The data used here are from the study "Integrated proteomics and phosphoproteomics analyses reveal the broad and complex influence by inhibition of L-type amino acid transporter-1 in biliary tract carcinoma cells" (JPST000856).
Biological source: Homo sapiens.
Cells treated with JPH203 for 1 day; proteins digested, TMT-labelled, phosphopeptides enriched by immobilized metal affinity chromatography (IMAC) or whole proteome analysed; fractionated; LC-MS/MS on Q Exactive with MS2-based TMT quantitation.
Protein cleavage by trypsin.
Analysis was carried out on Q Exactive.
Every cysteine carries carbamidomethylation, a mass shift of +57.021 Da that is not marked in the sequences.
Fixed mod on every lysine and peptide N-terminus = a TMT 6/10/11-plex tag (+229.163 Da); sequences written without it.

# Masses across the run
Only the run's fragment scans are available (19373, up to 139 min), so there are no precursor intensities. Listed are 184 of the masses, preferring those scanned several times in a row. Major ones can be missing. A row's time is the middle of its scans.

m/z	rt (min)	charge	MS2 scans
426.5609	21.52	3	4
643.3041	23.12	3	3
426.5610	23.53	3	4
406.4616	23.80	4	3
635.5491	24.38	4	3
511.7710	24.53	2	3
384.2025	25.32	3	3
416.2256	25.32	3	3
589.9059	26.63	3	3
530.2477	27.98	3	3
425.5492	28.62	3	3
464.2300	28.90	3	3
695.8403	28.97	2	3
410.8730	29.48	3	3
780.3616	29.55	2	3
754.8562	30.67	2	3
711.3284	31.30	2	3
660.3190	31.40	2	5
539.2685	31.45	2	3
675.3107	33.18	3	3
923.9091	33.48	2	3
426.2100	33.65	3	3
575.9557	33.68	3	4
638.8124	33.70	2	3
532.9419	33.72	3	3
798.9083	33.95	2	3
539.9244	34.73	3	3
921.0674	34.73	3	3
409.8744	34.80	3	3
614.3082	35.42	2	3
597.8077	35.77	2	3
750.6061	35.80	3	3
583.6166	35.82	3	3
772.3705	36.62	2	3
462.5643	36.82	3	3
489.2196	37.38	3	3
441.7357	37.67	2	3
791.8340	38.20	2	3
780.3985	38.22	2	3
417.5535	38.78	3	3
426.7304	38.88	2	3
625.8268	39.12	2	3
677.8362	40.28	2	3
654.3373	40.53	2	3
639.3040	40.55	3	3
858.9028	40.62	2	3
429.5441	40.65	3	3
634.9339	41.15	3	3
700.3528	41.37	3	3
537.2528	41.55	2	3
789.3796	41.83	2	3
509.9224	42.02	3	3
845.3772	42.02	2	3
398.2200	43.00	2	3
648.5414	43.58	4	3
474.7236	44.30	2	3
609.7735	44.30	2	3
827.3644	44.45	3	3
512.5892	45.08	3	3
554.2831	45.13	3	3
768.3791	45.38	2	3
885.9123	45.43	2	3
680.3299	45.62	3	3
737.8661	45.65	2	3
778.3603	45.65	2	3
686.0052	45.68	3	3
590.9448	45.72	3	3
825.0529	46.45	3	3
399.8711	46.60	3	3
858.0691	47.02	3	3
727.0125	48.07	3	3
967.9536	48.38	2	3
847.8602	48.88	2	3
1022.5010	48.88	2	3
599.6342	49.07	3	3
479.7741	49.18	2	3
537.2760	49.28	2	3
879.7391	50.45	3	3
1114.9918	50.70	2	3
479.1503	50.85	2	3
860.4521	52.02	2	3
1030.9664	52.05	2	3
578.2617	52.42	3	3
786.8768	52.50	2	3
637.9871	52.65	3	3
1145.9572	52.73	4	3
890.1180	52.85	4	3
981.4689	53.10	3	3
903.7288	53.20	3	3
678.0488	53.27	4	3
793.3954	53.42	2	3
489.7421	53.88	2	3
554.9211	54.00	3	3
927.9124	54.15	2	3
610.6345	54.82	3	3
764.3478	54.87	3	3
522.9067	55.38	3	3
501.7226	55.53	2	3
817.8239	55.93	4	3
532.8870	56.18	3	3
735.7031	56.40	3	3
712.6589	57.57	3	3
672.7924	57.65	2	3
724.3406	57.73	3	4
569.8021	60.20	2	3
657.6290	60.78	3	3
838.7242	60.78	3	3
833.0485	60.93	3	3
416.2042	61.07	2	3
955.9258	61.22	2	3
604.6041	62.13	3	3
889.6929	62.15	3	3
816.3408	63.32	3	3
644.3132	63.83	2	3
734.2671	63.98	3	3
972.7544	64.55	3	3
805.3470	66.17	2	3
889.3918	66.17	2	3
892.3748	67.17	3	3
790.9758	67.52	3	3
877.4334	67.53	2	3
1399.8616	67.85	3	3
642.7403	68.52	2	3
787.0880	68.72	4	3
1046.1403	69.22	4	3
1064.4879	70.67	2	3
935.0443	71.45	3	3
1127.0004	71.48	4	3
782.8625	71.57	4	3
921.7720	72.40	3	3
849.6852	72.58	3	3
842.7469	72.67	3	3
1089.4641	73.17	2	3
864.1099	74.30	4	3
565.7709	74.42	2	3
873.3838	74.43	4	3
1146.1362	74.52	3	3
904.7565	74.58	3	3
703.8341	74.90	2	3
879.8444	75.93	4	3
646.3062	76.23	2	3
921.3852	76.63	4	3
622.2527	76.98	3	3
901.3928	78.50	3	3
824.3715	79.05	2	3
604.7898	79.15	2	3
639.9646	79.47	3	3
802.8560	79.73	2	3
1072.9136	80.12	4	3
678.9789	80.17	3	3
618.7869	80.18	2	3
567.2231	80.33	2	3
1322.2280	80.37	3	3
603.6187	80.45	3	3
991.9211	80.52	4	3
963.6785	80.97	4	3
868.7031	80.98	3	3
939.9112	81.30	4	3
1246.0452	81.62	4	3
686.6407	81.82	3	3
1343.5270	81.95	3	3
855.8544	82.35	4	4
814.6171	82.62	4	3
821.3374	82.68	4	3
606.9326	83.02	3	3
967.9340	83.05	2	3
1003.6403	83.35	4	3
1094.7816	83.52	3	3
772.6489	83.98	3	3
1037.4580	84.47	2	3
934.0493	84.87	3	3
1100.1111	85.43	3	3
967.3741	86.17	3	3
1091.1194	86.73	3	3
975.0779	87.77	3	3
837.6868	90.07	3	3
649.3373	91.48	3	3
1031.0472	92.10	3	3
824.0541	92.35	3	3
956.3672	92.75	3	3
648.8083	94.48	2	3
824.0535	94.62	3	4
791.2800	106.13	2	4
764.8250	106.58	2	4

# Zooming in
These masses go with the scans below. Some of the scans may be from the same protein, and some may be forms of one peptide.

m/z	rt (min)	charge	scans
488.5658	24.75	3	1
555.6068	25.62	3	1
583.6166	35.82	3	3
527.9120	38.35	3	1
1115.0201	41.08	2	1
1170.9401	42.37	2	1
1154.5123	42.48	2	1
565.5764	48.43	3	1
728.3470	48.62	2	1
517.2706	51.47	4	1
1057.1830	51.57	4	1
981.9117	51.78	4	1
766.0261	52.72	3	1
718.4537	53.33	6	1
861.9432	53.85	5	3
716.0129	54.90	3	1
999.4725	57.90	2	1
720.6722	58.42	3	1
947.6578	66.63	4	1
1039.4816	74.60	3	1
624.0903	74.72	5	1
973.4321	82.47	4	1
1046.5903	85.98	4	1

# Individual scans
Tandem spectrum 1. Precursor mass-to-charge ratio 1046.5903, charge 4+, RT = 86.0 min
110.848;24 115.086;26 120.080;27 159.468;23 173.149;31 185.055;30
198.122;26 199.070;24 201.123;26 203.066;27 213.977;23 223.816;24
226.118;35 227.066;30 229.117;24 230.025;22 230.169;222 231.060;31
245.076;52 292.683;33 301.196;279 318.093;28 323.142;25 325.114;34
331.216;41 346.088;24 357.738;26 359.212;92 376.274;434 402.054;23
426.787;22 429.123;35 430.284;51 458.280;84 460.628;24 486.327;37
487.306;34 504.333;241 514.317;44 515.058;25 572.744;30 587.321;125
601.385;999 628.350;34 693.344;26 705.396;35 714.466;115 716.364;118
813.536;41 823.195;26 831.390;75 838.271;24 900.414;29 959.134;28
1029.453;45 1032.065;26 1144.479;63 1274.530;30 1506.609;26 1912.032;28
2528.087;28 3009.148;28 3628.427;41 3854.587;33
Interpretation: EGKAQEPSAAIPKVM(ox)QQQQQTTQQQLPQK via the M+2 peak
Confidence: about even, 50%
Other possibilities: nothing close
From: Splicing factor 3A subunit 1 (SF3A1, Q15459), if the peptide is right
Interpreted peaks: 198.122 int PQ-CO, 226.118 int PQ, 230.169 cleaved tag, 292.683 y3-NH3²⁺, 301.196 y3²⁺, 331.216 a1, 357.738 y4²⁺, 359.212 b1, 376.274 y1, 487.306 y2-NH3, 504.333 y2, 601.385 y3, 705.396 b10-H2O²⁺, 714.466 y4

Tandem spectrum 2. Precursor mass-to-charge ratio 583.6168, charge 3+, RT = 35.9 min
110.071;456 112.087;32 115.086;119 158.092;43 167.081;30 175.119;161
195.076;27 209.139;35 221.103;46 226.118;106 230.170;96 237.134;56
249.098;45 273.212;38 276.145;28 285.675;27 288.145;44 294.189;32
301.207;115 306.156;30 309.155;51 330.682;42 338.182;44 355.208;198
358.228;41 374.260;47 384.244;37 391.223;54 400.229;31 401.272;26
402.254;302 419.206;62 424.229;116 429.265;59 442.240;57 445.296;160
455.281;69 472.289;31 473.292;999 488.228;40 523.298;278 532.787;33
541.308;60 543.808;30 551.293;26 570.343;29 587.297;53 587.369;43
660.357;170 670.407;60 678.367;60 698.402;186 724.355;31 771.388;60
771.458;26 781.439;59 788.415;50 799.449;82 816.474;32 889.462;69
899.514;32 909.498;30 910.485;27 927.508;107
Interpretation: ATAPQTQHVS(ph)PM(ox)R
Confidence: almost certain, 99%
Other possibilities: nothing close
From: Elongation factor 1-delta (EEF1D, P29692)
Interpreted peaks: 110.071 H immonium, 112.087 R-NH3 immonium, 158.092 y1-NH3, 175.119 y1, 209.139 int HV-CO, 226.118 int PQ, 230.170 cleaved tag, 237.134 int HV, 273.212 a1, 301.207 b1, 355.208 y3-CH4SO, 374.260 a2, 384.244 b2-H2O, 402.254 b2, 419.206 y3, 445.296 a3, 455.281 b3-H2O, 473.292 b3, 488.228 y4-H3PO4, 532.787 b8²⁺, 570.343 b4, 587.297 y5-H3PO4, 670.407 a5, 698.402 b5, 724.355 y6-H3PO4, 771.458 a6, 781.439 b6-H2O, 799.449 b6, 899.514 a7, 909.498 b7-H2O, 910.485 b7-NH3, 927.508 b7

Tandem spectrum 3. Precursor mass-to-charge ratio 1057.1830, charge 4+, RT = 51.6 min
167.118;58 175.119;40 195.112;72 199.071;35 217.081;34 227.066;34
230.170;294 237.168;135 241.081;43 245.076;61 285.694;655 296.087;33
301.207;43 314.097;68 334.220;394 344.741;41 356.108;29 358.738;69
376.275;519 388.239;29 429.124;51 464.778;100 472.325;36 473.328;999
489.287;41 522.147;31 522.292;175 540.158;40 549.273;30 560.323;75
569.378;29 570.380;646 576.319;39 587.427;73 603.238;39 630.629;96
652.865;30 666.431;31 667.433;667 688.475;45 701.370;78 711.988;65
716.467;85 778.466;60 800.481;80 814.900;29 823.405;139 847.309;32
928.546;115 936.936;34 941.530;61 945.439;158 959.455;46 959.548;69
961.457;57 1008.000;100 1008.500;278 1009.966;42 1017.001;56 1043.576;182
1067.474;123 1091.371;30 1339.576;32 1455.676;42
Interpretation: KEPDDSRDEDEDEDES(ph)S(ph)EEDSEDEEPPPK
Confidence: less likely, 35%
Other possibilities: KEPDDSRDEDEDEDES(ph)SEEDS(ph)EDEEPPPK (less likely, 25%); KEPDDSRDEDEDEDESS(ph)EEDS(ph)EDEEPPPK (less likely, 25%)
Positional isomers that this scan does not fully resolve.
From: Heterochromatin protein 1-binding protein 3 (HP1BP3, Q5SSJ5)
Interpreted peaks for the first candidate: 167.118 int PP-CO, 195.112 int PP, 199.071 int SE-H2O, 217.081 int SE, 227.066 int DE-H2O, 230.170 cleaved tag, 237.168 y2²⁺, 245.076 int DE, 285.694 y3²⁺, 334.220 y4²⁺, 358.738 b2²⁺, 376.275 y1, 464.778 b4²⁺, 473.328 y2, 522.292 b5²⁺, 549.273 b10³⁺, 570.380 y3, 587.427 b1, 630.629 b12³⁺, 667.433 y4, 688.475 a2, 701.370 b8²⁺, 711.988 b14³⁺, 716.467 b2, 778.466 y5-H2O, 814.900 b10-NH3²⁺, 823.405 b10²⁺, 928.546 b4, 945.439 b12²⁺, 1009.966 b13²⁺, 1043.576 b5, 1067.474 b14²⁺

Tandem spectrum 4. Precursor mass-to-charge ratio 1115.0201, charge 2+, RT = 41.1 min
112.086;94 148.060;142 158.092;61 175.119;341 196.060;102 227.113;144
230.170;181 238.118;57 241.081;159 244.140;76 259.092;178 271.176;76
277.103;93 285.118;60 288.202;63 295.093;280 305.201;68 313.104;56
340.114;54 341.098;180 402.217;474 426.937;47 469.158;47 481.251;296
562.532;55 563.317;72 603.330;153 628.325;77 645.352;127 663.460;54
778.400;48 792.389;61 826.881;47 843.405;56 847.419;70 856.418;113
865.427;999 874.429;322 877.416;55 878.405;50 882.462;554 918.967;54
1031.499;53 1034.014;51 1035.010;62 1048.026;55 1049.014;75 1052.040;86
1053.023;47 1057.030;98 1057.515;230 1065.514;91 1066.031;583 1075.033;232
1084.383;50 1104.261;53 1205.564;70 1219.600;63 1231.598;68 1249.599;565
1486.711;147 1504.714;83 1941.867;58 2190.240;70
Interpretation: GN(deam)S(ph)RPGTPSAEGGSTSSTLR
Confidence: highly likely, 90%
Other possibilities: nothing close
From: General transcription factor IIF subunit 1 (GTF2F1, P35269)
Interpreted peaks: 112.086 R-NH3 immonium, 158.092 y1-NH3, 175.119 y1, 230.170 cleaved tag, 271.176 y2-NH3, 288.202 y2, 402.217 b2, 563.317 y5, 847.419 y9-H2O, 882.462 b7-H3PO4, 1065.514 y11, 1066.031 prec-H3PO4²⁺, 1231.598 y13-H2O, 1249.599 y13, 1486.711 y16-H2O, 1504.714 y16

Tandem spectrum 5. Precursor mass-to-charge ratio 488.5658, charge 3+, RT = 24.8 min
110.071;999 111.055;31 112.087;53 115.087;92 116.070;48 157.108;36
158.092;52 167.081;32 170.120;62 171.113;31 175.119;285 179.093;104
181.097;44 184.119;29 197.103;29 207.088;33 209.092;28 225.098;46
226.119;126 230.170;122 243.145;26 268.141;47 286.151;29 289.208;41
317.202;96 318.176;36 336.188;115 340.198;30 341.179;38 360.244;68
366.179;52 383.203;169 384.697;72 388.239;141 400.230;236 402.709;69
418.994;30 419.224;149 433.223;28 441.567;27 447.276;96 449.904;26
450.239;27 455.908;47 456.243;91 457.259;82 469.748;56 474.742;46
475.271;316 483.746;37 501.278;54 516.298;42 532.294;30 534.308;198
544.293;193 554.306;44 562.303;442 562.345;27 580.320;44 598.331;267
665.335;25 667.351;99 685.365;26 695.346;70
Interpretation: SASSHS(ph)PTPQR
Confidence: highly likely, 95%
Other possibilities: nothing close
From: Dynamin-2 (DNM2, P50570)
Interpreted peaks: 110.071 H immonium, 112.087 R-NH3 immonium, 157.108 y1-H2O, 158.092 y1-NH3, 175.119 y1, 197.103 int SH-CO, 207.088 int SH-H2O, 225.098 int SH, 226.119 int PQ, 230.170 cleaved tag, 286.151 y2-NH3, 289.208 a1, 317.202 b1, 341.179 b5-H2O²⁺, 360.244 a2, 383.203 y3-NH3, 384.697 b6-H3PO4²⁺, 388.239 b2, 400.230 y3, 402.709 y7-H3PO4²⁺, 433.223 b7-H3PO4²⁺, 447.276 a3, 455.908 prec-H3PO4³⁺, 457.259 b3-H2O, 475.271 b3, 483.746 b8-H3PO4²⁺, 501.278 y4, 534.308 a4, 544.293 b4-H2O, 562.303 b4, 580.320 y5-H2O, 598.331 y5, 667.351 y6-H3PO4

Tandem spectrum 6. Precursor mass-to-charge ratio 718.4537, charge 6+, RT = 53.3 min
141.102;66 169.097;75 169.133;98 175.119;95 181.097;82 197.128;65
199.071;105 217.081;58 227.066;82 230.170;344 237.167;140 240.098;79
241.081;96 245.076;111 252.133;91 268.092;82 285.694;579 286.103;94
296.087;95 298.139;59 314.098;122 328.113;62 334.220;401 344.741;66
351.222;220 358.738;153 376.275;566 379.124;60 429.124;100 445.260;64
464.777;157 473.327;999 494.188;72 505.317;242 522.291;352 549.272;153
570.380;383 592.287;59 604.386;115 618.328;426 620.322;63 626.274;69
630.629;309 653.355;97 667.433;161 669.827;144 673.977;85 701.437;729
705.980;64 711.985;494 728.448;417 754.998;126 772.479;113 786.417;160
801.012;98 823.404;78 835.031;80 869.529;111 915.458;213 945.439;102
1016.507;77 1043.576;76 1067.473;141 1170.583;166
Interpretation: KEPDDSRDEDEDEDES(ph)S(ph)EEDS(ph)EDEEPPPK
Confidence: more likely than not, 75%
Other possibilities: nothing close
From: Heterochromatin protein 1-binding protein 3 (HP1BP3, Q5SSJ5), if the peptide is right
Interpreted peaks: 217.081 int DE-CO, 227.066 int DE-H2O, 230.170 cleaved tag, 237.167 y2²⁺, 245.076 int DE, 285.694 y3²⁺, 328.113 int PDD, 334.220 y4²⁺, 358.738 b2²⁺, 376.275 y1, 464.777 b4²⁺, 473.327 y2, 522.291 b5²⁺, 549.272 b10³⁺, 570.380 y3, 592.287 b11³⁺, 630.629 b12³⁺, 667.433 y4, 711.985 b14³⁺, 754.998 b15³⁺, 823.404 b10²⁺, 945.439 b12²⁺, 1043.576 b5, 1067.473 b14²⁺

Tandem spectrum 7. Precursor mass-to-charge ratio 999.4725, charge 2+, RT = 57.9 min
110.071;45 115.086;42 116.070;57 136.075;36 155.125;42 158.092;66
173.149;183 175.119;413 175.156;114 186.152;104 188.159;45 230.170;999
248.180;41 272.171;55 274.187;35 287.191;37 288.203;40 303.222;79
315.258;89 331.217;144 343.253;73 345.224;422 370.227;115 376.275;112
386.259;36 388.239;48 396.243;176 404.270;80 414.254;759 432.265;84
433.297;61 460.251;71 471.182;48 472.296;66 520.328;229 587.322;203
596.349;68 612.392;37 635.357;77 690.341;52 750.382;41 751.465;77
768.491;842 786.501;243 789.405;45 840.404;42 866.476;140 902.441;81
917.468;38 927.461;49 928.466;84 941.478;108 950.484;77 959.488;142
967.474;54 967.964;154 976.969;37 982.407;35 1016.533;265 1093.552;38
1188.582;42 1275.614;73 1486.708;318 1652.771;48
Interpretation: TT(ph)PNSGDVQVTEDAVR
Confidence: almost certain, 98%
Other possibilities: nothing close
From: General transcription factor IIF subunit 1 (GTF2F1, P35269)
Interpreted peaks: 158.092 y1-NH3, 175.119 y1, 230.170 cleaved tag, 274.187 y2, 303.222 a1, 331.217 b1, 345.224 y3, 414.254 b2-H3PO4, 460.251 y4, 471.182 int PNSGD, 690.341 y6, 789.405 y7, 917.468 y8, 950.484 prec-H3PO4²⁺, 982.407 b7, 1016.533 y9, 1188.582 y11, 1275.614 y12, 1486.708 y14

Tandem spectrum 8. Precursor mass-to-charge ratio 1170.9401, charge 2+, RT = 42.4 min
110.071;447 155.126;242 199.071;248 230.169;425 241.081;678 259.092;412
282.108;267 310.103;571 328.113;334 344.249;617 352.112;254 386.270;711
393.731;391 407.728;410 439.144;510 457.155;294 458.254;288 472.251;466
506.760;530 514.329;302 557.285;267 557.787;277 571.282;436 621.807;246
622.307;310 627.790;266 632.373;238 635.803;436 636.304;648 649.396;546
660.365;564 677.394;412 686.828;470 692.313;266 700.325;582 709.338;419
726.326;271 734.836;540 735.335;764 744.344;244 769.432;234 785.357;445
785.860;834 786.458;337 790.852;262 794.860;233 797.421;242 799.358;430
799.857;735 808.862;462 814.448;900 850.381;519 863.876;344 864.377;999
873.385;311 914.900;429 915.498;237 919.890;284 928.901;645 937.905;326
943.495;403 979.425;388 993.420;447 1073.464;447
Interpretation: RQYHES(ph)EEES(ph)EEEEAA
Confidence: highly likely, 90%
Other possibilities: nothing close
From: Probable RNA-binding protein EIF1AD (EIF1AD, Q8N9N8)
Interpreted peaks: 110.071 H immonium, 230.169 cleaved tag, 386.270 b1, 514.329 b2, 635.803 b8-H3PO4²⁺, 636.304 b8-H3PO4²⁺+i, 649.396 a3, 660.365 b3-NH3, 677.394 b3, 700.325 b9-H3PO4²⁺, 786.458 a4, 797.421 b4-NH3, 814.448 b4, 915.498 a5, 943.495 b5

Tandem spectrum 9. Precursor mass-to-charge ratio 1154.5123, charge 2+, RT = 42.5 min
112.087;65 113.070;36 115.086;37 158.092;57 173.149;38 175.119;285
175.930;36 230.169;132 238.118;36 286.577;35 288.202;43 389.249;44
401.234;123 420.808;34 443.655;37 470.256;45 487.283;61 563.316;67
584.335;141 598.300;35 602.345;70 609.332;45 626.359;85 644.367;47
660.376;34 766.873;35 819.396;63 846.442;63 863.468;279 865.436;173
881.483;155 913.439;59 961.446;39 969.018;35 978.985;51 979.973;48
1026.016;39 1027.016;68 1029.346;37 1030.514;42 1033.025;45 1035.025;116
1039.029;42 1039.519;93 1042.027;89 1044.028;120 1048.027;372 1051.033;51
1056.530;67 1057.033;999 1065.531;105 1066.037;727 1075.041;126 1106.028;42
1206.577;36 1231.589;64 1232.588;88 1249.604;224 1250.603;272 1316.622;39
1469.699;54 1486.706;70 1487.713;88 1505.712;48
Compared with scan 4, this peptide measures about 78.98 Da heavier. Shared peaks include scan 4's y1, y2, y5 and y13.
Interpretation: GNS(ph)RPGT(ph)PSAEGGSTSSTLR
Confidence: highly likely, 85%
Other possibilities: GNS(ph)RPGTPS(ph)AEGGSTSSTLR (less likely, 10%)
Positional isomers that this scan does not fully resolve.
From: General transcription factor IIF subunit 1 (GTF2F1, P35269)
Interpreted peaks for the first candidate: 112.087 R-NH3 immonium, 158.092 y1-NH3, 175.119 y1, 230.169 cleaved tag, 288.202 y2, 389.249 y3, 401.234 b2, 470.256 b3-H3PO4, 563.316 y5, 626.359 b4-H3PO4, 865.436 y9, 961.446 b7-H3PO4, 1231.589 y13-H2O, 1232.588 y13-H2O+i, 1249.604 y13, 1250.603 y13+i, 1486.706 y16-H3PO4, 1487.713 y16-H3PO4+i

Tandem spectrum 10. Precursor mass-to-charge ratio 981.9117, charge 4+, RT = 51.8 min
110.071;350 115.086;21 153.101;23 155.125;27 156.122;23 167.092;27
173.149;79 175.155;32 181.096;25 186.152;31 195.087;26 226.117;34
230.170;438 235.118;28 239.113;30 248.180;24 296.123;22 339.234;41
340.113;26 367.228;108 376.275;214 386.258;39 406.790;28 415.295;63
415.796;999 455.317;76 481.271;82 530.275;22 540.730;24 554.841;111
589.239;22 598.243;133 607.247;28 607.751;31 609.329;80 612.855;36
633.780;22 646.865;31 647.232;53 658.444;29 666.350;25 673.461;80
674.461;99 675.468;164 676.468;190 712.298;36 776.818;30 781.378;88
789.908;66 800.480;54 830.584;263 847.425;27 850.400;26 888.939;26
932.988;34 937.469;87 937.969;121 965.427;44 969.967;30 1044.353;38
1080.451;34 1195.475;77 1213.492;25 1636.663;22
Interpretation: HNQGDS(ph)DDDVEETHPM(ox)DGNDS(ph)DYDPKK via the M+1 peak
Confidence: almost certain, 99%
Other possibilities: nothing close
From: REST corepressor 3 (RCOR3, Q9P2K3)
Interpreted peaks: 110.071 H immonium, 230.170 cleaved tag, 235.118 int HP, 239.113 int TH, 339.234 a1, 367.228 b1, 376.275 y1, 415.796 y3²⁺, 455.317 int PK, 481.271 b2, 540.730 b8-H3PO4²⁺, 554.841 y5²⁺, 598.243 b9-H3PO4²⁺, 609.329 b3, 646.865 y7-H3PO4²⁺, 647.232 b9²⁺, 666.350 b4, 712.298 b11-H3PO4²⁺, 776.818 b12-H3PO4²⁺, 781.378 b5, 789.908 y10-H3PO4²⁺, 830.584 y3, 847.425 y11-H3PO4²⁺, 850.400 b6-H3PO4, 965.427 b7-H3PO4, 1080.451 b8-H3PO4, 1195.475 b9-H3PO4

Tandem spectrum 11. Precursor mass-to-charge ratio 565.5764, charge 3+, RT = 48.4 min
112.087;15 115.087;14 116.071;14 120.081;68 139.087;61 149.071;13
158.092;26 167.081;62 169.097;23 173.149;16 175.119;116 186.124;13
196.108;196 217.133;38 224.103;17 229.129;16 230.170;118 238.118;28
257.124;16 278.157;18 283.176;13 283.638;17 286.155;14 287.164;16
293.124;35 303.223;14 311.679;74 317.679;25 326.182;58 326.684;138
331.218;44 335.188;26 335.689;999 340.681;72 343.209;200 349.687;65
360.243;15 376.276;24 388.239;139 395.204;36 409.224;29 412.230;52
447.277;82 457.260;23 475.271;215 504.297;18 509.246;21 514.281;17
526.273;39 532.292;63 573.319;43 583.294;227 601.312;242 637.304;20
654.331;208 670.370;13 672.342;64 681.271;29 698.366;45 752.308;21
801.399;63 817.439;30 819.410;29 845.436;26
Interpretation: TGSGS(ph)PFAGNS(ph)PAR
Confidence: almost certain, 99%
Other possibilities: nothing close
From: Zinc finger CCCH domain-containing protein 4 (ZC3H4, Q9UPT8)
Interpreted peaks: 112.087 R-NH3 immonium, 120.081 F immonium, 158.092 y1-NH3, 169.097 int PA, 175.119 y1, 229.129 y2-NH3, 230.170 cleaved tag, 303.223 a1, 326.182 y3-NH3, 331.218 b1, 343.209 y3, 360.243 a2, 388.239 b2, 412.230 y4-H3PO4, 447.277 a3, 457.260 b3-H2O, 475.271 b3, 504.297 a4, 514.281 b4-H2O, 526.273 y5-H3PO4, 532.292 b4, 583.294 y6-H3PO4, 601.312 b5-H3PO4, 654.331 y7-H3PO4, 681.271 y6, 698.366 b6-H3PO4, 752.308 y7, 801.399 y8-H3PO4, 845.436 b7-H3PO4

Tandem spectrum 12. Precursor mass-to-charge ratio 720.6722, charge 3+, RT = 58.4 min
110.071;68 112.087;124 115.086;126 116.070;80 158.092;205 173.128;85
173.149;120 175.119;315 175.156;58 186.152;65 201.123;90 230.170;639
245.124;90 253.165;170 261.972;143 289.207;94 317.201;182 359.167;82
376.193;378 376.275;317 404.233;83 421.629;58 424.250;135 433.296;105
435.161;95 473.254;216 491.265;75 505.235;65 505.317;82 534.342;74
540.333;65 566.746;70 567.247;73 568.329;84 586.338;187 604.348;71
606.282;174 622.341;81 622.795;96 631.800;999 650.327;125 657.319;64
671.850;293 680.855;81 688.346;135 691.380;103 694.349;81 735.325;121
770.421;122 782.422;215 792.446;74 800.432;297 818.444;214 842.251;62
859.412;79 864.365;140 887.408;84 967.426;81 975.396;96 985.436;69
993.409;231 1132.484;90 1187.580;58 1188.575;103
Interpretation: SSS(ph)LVDIREEETEGGSR
Confidence: highly likely, 95%
Other possibilities: nothing close
From: Alsin (ALS2, Q96Q42)
Interpreted peaks: 112.087 R-NH3 immonium, 158.092 y1-NH3, 175.119 y1, 230.170 cleaved tag, 245.124 y2-NH3, 289.207 a1, 317.201 b1, 359.167 y4-NH3, 376.193 y4, 404.233 b2, 473.254 b3-H3PO4, 505.235 y5, 566.746 y10-NH3²⁺, 567.247 y10-NH3²⁺+i, 586.338 b4-H3PO4, 606.282 y6, 622.795 y11-H2O²⁺, 631.800 y11²⁺, 735.325 y7, 800.432 b6-H3PO4, 864.365 y8, 975.396 y9-H2O, 993.409 y9, 1132.484 y10-NH3

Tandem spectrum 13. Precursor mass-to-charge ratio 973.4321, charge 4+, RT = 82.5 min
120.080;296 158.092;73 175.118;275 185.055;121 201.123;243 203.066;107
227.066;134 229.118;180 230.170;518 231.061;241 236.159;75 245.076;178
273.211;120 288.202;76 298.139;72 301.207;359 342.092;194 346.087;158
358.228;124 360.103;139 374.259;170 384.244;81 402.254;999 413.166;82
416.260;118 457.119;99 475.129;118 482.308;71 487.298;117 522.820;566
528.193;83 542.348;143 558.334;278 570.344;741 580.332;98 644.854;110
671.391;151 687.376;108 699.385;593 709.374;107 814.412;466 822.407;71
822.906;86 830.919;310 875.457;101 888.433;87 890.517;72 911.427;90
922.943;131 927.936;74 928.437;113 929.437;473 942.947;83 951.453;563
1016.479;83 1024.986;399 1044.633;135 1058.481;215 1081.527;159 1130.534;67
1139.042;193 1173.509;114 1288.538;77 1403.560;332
Interpretation: ATPAEDDEDDDIDLFGS(ph)DNEEEDKEAAQLR
Confidence: almost certain, 99%
Other possibilities: nothing close
From: Elongation factor 1-delta (EEF1D, P29692)
Interpreted peaks: 120.080 F immonium, 158.092 y1-NH3, 175.118 y1, 201.123 int DI-CO, 203.066 int DD-CO, 227.066 int ED-H2O, 229.118 int DI, 230.170 cleaved tag, 231.061 int DD, 245.076 int ED, 273.211 a1, 288.202 y2, 298.139 int PAE, 301.207 b1, 342.092 int EDD-H2O, 346.087 int DDD, 360.103 int EDD, 374.259 a2, 384.244 b2-H2O, 402.254 b2, 413.166 int PAED, 416.260 y3, 475.129 int DDED, 487.298 y4, 522.820 y7²⁺, 528.193 int PAEDD, 542.348 a4, 558.334 y5, 570.344 b4, 580.332 y8²⁺, 644.854 y9²⁺, 671.391 a5, 687.376 y6, 699.385 b5, 709.374 y10²⁺, 814.412 b6, 822.407 y12-NH3²⁺, 822.906 y12-NH3²⁺+i, 830.919 y12²⁺, 888.433 y13²⁺, 911.427 b7-H2O, 922.943 y14-H3PO4²⁺, 929.437 b7, 951.453 y15-H3PO4²⁺, 1024.986 y16-H3PO4²⁺, 1044.633 y7, 1058.481 b8, 1081.527 y17-H3PO4²⁺, 1139.042 y18-H3PO4²⁺, 1173.509 b9, 1288.538 b10, 1403.560 b11

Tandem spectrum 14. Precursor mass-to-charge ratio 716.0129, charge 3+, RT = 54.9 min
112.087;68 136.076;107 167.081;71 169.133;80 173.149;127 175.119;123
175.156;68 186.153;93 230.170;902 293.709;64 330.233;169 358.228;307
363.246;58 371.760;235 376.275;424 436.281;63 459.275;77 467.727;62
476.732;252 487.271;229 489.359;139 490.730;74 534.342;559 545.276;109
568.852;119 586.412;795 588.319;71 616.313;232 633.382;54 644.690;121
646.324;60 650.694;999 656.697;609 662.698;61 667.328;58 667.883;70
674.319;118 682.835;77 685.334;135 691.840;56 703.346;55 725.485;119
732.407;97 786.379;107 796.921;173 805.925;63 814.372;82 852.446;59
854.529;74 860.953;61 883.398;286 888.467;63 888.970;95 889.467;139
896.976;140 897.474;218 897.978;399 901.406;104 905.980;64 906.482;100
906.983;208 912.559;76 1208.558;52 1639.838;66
Interpretation: QEES(ph)ES(ph)PVERPLK
Confidence: almost certain, 99%
Other possibilities: nothing close
From: SRSF protein kinase 1 (SRPK1, Q96SB4)
Interpreted peaks: 112.087 R-NH3 immonium, 230.170 cleaved tag, 293.709 y3²⁺, 330.233 a1, 358.228 b1, 363.246 y4-NH3²⁺, 371.760 y4²⁺, 376.275 y1, 436.281 y5²⁺, 459.275 a2, 487.271 b2, 489.359 y2, 534.342 y7²⁺, 568.852 y8-H3PO4²⁺, 586.412 y3, 588.319 a3, 616.313 b3, 685.334 b4-H3PO4, 725.485 y4-NH3, 814.372 b5-H3PO4, 854.529 y5-NH3

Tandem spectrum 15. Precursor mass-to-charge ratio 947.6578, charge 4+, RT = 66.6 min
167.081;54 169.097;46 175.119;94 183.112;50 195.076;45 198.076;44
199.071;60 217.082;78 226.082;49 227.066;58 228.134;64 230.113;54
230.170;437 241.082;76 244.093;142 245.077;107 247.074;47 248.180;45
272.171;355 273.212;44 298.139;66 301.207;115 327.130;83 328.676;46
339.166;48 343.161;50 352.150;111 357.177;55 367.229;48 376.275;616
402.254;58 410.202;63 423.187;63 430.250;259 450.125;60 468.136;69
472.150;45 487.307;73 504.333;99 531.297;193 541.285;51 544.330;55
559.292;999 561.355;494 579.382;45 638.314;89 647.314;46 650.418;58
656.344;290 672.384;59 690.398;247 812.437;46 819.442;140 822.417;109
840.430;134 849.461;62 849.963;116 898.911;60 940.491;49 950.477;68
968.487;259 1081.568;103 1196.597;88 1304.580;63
Interpretation: AEEPPSQLDQDTQVQDMDEGS(ph)DDEEEGQK
Confidence: more likely than not, 80%
Other possibilities: AEEPPSQLDQDT(ph)QVQDMDEGSDDEEEGQK (less likely, 20%)
Positional isomers that this scan does not fully resolve.
From: Splicing factor 3A subunit 1 (SF3A1, Q15459)
Interpreted peaks for the first candidate: 199.071 int DT-H2O, 217.082 int DT, 227.066 int DE-H2O, 228.134 int QV, 230.113 int TQ, 230.170 cleaved tag, 244.093 int DQ, 245.077 int DE, 247.074 int DM, 273.212 a1, 301.207 b1, 343.161 int VQD, 357.177 int QLD, 376.275 y1, 402.254 a2, 410.202 int PPSQ, 430.250 b2, 487.307 y2-NH3, 504.333 y2, 531.297 a3, 541.285 b3-H2O, 544.330 y3-NH3, 559.292 b3, 561.355 y3, 638.314 int PPSQLD, 656.344 b4, 672.384 y4-H2O, 690.398 y4, 812.437 a6, 819.442 y5, 822.417 b6-H2O, 840.430 b6, 940.491 a7, 950.477 b7-H2O, 968.487 b7, 1081.568 b8, 1196.597 b9, 1304.580 y10-H3PO4

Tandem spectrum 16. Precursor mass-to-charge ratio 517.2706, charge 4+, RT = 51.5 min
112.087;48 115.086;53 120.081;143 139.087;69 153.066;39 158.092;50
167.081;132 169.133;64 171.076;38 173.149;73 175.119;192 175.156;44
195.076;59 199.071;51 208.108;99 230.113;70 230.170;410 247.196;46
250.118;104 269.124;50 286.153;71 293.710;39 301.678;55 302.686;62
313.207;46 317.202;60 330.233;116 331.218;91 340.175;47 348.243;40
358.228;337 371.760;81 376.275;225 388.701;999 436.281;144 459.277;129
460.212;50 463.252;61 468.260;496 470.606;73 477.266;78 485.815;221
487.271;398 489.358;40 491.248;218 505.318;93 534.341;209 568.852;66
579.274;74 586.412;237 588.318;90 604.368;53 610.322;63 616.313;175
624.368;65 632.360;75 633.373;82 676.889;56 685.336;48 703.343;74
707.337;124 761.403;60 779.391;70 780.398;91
Compared with scan 14, this peptide measures about 79.96 Da lighter. Recurring here: that scan's b3, y1, y2, y3, y3²⁺, y4²⁺, y5²⁺ and y7²⁺.
Interpretation: QEESES(ph)PVERPLK
Confidence: almost certain, 99%
Other possibilities: nothing close
From: SRSF protein kinase 1 (SRPK1, Q96SB4)
Interpreted peaks: 112.087 R-NH3 immonium, 230.170 cleaved tag, 293.710 y3²⁺, 330.233 a1, 358.228 b1, 371.760 y4²⁺, 376.275 y1, 436.281 y5²⁺, 459.277 a2, 485.815 y6²⁺, 487.271 b2, 489.358 y2, 534.341 y7²⁺, 568.852 y8-H3PO4²⁺, 586.412 y3, 588.318 a3, 616.313 b3, 633.373 y9-H3PO4²⁺, 676.889 y10-H3PO4²⁺, 685.336 b4-H2O, 703.343 b4

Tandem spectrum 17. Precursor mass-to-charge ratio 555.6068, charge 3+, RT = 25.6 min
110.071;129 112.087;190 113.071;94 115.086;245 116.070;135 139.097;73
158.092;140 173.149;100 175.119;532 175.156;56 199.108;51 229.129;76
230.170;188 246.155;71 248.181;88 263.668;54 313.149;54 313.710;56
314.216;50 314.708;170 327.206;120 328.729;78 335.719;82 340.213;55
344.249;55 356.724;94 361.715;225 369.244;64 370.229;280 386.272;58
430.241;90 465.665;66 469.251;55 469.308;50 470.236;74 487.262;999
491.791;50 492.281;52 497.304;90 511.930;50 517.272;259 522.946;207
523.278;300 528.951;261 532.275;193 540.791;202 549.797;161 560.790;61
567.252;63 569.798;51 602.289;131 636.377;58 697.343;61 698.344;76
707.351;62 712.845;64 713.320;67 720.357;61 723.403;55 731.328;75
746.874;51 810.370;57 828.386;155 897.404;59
Interpretation: RGARS(ph)PEDGPSAR
Confidence: almost certain, 99%
Other possibilities: nothing close
From: Arf-GAP with SH3 domain, ANK repeat and PH domain-containing protein 3 (ASAP3, Q8TDY4)
Interpreted peaks: 112.087 R-NH3 immonium, 158.092 y1-NH3, 175.119 y1, 229.129 y2-NH3, 230.170 cleaved tag, 246.155 y2, 313.149 int GPSA, 327.206 b4-NH3²⁺, 335.719 b4²⁺, 370.229 b5-H3PO4²⁺, 386.272 b1, 430.241 y4, 469.251 y5-H2O, 470.236 y5-NH3, 487.262 y5, 497.304 b3-NH3, 522.946 prec-H3PO4³⁺, 523.278 prec-H3PO4³⁺+i, 540.791 b8-H3PO4²⁺, 602.289 y6, 713.320 y7-H2O, 731.328 y7, 810.370 y8-H2O, 828.386 y8, 897.404 y9-H3PO4

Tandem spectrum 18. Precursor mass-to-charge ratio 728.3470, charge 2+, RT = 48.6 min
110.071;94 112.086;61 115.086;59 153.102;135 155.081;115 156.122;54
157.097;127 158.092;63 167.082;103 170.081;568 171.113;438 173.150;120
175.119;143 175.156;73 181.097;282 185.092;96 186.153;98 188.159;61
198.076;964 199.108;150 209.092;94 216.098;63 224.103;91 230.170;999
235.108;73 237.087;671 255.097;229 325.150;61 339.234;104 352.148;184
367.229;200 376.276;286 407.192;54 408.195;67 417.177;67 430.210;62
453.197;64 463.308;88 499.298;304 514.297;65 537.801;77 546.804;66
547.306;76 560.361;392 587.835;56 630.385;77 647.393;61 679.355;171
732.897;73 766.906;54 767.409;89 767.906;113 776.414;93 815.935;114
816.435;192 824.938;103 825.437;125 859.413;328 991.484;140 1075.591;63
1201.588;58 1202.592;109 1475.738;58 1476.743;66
Interpretation: HFTEDIQT(ph)R
Confidence: almost certain, 99%
Other possibilities: nothing close
From: SRSF protein kinase 1 (SRPK1, Q96SB4) (or a close relative)
Interpreted peaks: 110.071 H immonium, 112.086 R-NH3 immonium, 158.092 y1-NH3, 175.119 y1, 230.170 cleaved tag, 339.234 a1, 367.229 b1, 430.210 b5²⁺, 499.298 y4-H3PO4, 514.297 b2, 679.355 prec-H3PO4²⁺, 859.413 b5, 991.484 y8-H3PO4

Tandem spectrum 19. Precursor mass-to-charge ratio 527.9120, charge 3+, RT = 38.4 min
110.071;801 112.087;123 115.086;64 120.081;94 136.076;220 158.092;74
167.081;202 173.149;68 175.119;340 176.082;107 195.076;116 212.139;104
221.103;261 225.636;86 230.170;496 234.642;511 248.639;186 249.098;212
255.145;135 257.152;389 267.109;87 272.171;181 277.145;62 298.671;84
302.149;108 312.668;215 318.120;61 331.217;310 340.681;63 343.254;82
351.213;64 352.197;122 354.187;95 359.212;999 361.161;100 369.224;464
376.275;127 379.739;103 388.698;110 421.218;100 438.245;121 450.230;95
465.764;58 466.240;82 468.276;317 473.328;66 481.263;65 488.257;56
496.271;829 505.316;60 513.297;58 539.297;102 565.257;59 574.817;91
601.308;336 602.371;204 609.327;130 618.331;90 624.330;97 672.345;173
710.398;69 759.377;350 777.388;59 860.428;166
Interpretation: EHQTSAYS(ph)PPR
Confidence: almost certain, 99%
Other possibilities: nothing close
From: Abscission/NoCut checkpoint regulator (ZFYVE19, Q96K21)
Interpreted peaks: 110.071 H immonium, 112.087 R-NH3 immonium, 136.076 Y immonium, 158.092 y1-NH3, 175.119 y1, 230.170 cleaved tag, 248.639 b2²⁺, 255.145 y2-NH3, 272.171 y2, 312.668 b3²⁺, 331.217 a1, 351.213 y3-H2O, 352.197 y3-NH3, 354.187 b4-H2O²⁺, 359.212 b1, 369.224 y3, 438.245 y4-H3PO4, 468.276 a2, 496.271 b2, 601.308 y5-H3PO4, 624.330 b3, 672.345 y6-H3PO4, 759.377 y7-H3PO4, 860.428 y8-H3PO4

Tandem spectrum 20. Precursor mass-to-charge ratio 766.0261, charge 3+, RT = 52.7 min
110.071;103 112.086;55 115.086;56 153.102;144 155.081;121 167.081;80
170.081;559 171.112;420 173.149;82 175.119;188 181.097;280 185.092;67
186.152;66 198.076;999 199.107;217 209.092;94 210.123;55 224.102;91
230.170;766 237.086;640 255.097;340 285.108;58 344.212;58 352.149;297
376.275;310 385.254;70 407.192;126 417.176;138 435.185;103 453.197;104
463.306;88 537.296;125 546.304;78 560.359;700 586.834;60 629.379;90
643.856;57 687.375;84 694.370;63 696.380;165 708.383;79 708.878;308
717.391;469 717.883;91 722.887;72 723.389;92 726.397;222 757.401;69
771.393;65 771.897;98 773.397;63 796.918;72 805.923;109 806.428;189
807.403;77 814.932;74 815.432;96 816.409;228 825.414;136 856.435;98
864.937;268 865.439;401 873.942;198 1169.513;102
Interpretation: unknown

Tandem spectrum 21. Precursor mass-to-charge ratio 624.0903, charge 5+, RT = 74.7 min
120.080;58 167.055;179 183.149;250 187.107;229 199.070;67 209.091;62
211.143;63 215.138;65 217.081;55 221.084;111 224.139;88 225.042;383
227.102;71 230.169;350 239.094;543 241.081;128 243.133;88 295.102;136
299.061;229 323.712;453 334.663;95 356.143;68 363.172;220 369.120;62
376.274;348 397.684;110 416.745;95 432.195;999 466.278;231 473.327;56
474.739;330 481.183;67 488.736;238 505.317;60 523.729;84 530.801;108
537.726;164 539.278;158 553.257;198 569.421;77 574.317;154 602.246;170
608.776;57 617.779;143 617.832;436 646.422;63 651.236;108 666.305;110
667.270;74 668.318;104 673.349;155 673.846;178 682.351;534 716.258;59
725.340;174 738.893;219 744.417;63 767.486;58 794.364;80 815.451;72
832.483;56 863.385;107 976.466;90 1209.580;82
Interpretation: GHDEGS(ph)S(ph)LEEPLIESSEVADNRK
Confidence: almost certain, 99%
Other possibilities: nothing close
From: Zinc finger protein Helios (IKZF2, Q9UKS7)
Interpreted peaks: 183.149 int PL-CO, 199.070 int ES-H2O, 209.091 int EP-H2O, 211.143 int PL, 215.138 int LE-CO, 217.081 int ES, 227.102 int EP, 230.169 cleaved tag, 243.133 int LE, 323.712 y3²⁺, 334.663 b4²⁺, 356.143 int EEP, 363.172 b5²⁺, 376.274 y1, 397.684 b6-H3PO4²⁺, 416.745 y5²⁺, 466.278 y6²⁺, 481.183 b7-H3PO4²⁺, 530.801 y7²⁺, 537.726 b8-H3PO4²⁺, 539.278 b3, 574.317 y8²⁺, 602.246 b9-H3PO4²⁺, 617.832 y9²⁺, 646.422 y3, 651.236 b9²⁺, 668.318 b4, 673.349 y10-H2O²⁺, 673.846 y10-NH3²⁺, 682.351 y10²⁺, 725.340 b5, 738.893 y11²⁺, 744.417 y4-NH3, 794.364 b6-H3PO4, 815.451 y5-NH3, 832.483 y5

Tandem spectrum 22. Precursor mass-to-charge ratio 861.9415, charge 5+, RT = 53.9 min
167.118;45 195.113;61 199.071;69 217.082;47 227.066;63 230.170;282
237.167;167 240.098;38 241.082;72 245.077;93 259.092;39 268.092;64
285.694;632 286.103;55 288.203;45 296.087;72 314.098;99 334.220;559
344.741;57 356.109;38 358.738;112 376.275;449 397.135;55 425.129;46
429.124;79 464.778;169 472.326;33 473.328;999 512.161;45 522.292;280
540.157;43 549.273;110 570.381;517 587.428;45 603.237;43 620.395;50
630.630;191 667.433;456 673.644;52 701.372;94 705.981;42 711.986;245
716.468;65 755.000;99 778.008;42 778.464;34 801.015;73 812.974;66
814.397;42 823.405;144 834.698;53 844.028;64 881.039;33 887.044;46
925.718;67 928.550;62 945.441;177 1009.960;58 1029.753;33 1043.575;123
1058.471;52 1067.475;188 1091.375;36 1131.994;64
Interpretation: KEPDDSRDEDEDEDES(ph)S(ph)EEDS(ph)EDEEPPPK
Confidence: more likely than not, 80%
Other possibilities: nothing close
From: Heterochromatin protein 1-binding protein 3 (HP1BP3, Q5SSJ5), if the peptide is right
Interpreted peaks: 167.118 int PP-CO, 195.113 int PP, 217.082 int DE-CO, 227.066 int DE-H2O, 230.170 cleaved tag, 237.167 y2²⁺, 241.082 int EE-H2O, 245.077 int DE, 259.092 int EE, 285.694 y3²⁺, 334.220 y4²⁺, 358.738 b2²⁺, 376.275 y1, 464.778 b4²⁺, 473.328 y2, 522.292 b5²⁺, 549.273 b10³⁺, 570.381 y3, 587.428 b1, 630.630 b12³⁺, 667.433 y4, 673.644 b13³⁺, 701.372 b8²⁺, 711.986 b14³⁺, 716.468 b2, 755.000 b15³⁺, 778.464 y5-H2O, 814.397 b10-H2O²⁺, 823.405 b10²⁺, 928.550 b4, 945.441 b12²⁺, 1009.960 b13²⁺, 1043.575 b5, 1058.471 b14-H2O²⁺, 1067.475 b14²⁺, 1131.994 b15²⁺

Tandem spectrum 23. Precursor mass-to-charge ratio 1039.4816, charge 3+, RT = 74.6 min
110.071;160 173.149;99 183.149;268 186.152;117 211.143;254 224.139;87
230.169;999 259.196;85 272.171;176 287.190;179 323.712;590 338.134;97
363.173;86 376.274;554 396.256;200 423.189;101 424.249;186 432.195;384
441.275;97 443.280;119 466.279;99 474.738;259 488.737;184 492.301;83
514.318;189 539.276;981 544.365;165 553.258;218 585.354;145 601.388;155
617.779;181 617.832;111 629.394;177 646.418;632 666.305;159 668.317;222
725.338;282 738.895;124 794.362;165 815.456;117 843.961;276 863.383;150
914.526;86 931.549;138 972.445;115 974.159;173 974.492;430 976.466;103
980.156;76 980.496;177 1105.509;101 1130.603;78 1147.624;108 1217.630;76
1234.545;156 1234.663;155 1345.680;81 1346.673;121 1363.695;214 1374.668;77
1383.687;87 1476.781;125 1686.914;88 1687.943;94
The same neutral mass as scan 21, at another charge and at about the same time. Recurring here: scan 21's b5, b5²⁺, y1, y3, y3²⁺, y6²⁺, y9²⁺ and y11²⁺.
Interpretation: GHDEGS(ph)S(ph)LEEPLIESSEVADNRK
Confidence: almost certain, 99%
Other possibilities: nothing close
From: Zinc finger protein Helios (IKZF2, Q9UKS7)
Interpreted peaks: 110.071 H immonium, 183.149 int PL-CO, 211.143 int PL, 230.169 cleaved tag, 259.196 a1, 287.190 b1, 323.712 y3²⁺, 363.173 b5²⁺, 376.274 y1, 396.256 a2, 424.249 b2, 466.279 y6²⁺, 539.276 b3, 617.832 y9²⁺, 629.394 y3-NH3, 646.418 y3, 668.317 b4, 725.338 b5, 738.895 y11²⁺, 794.362 b6-H3PO4, 815.456 y5-NH3, 843.961 y13²⁺, 914.526 y6-NH3, 931.549 y6, 1130.603 y8-NH3, 1147.624 y8, 1217.630 y9-NH3, 1234.663 y9, 1345.680 y10-H2O, 1346.673 y10-NH3, 1363.695 y10, 1476.781 y11, 1686.914 y13

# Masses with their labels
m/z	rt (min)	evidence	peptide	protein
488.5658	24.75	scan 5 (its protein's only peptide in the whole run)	SASSHS(ph)PTPQR	DNM2 (rests on one peptide)
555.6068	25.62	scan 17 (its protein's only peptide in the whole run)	RGARS(ph)PEDGPSAR	ASAP3 (rests on one peptide)
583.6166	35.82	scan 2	ATAPQTQHVS(ph)PM(ox)R	EEF1D
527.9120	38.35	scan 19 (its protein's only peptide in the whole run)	EHQTSAYS(ph)PPR	ZFYVE19 (rests on one peptide)
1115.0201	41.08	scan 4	GN(deam)S(ph)RPGTPSAEGGSTSSTLR	GTF2F1
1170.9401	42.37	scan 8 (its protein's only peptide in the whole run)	RQYHES(ph)EEES(ph)EEEEAA	EIF1AD (rests on one peptide)
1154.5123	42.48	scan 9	GNS(ph)RPGT(ph)PSAEGGSTSSTLR (site uncertain)	GTF2F1
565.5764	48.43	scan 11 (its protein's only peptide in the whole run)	TGSGS(ph)PFAGNS(ph)PAR	ZC3H4 (rests on one peptide)
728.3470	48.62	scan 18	HFTEDIQT(ph)R	SRPK1 (or a close relative)
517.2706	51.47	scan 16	QEESES(ph)PVERPLK	SRPK1
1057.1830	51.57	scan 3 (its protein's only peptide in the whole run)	KEPDDSRDEDEDEDES(ph)S(ph)EEDSEDEEPPPK (site uncertain)	HP1BP3 (rests on one peptide)
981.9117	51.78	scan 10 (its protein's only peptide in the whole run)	HNQGDS(ph)DDDVEETHPM(ox)DGNDS(ph)DYDPKK via the M+1 peak	RCOR3 (rests on one peptide)
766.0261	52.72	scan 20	not assigned	-
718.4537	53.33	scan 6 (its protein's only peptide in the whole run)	KEPDDSRDEDEDEDES(ph)S(ph)EEDS(ph)EDEEPPPK (uncertain)	HP1BP3, if the peptide is right (rests on one peptide)
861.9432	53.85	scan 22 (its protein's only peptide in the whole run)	KEPDDSRDEDEDEDES(ph)S(ph)EEDS(ph)EDEEPPPK (uncertain)	HP1BP3, if the peptide is right (rests on one peptide)
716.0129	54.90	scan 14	QEES(ph)ES(ph)PVERPLK	SRPK1
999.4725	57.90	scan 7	TT(ph)PNSGDVQVTEDAVR	GTF2F1
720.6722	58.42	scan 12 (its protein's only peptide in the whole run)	SSS(ph)LVDIREEETEGGSR	ALS2 (rests on one peptide)
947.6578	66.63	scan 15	AEEPPSQLDQDTQVQDMDEGS(ph)DDEEEGQK (site uncertain)	SF3A1
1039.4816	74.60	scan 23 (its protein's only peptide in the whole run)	GHDEGS(ph)S(ph)LEEPLIESSEVADNRK	IKZF2 (rests on one peptide)
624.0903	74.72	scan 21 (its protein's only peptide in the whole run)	GHDEGS(ph)S(ph)LEEPLIESSEVADNRK	IKZF2 (rests on one peptide)
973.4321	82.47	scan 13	ATPAEDDEDDDIDLFGS(ph)DNEEEDKEAAQLR	EEF1D
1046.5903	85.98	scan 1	EGKAQEPSAAIPKVM(ox)QQQQQTTQQQLPQK via the M+2 peak (only a guess)	SF3A1, if the peptide is right

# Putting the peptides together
- Scans 2 and 13: 2 peptides of Elongation factor 1-delta (EEF1D, P29692). These scans cover residues 124-136 and 146-175 of its 281 residues.
- Scans 4, 7 and 9: 2 peptides of General transcription factor IIF subunit 1 (GTF2F1, P35269). These scans cover residues 383-402 and 445-460 of its 517 residues.
- Scans 14, 16 and 18: 2 peptides of SRSF protein kinase 1 (SRPK1, Q96SB4). These scans cover residues 306-318 and 507-515 of its 655 residues. 1 of the peptides could also come from a close relative.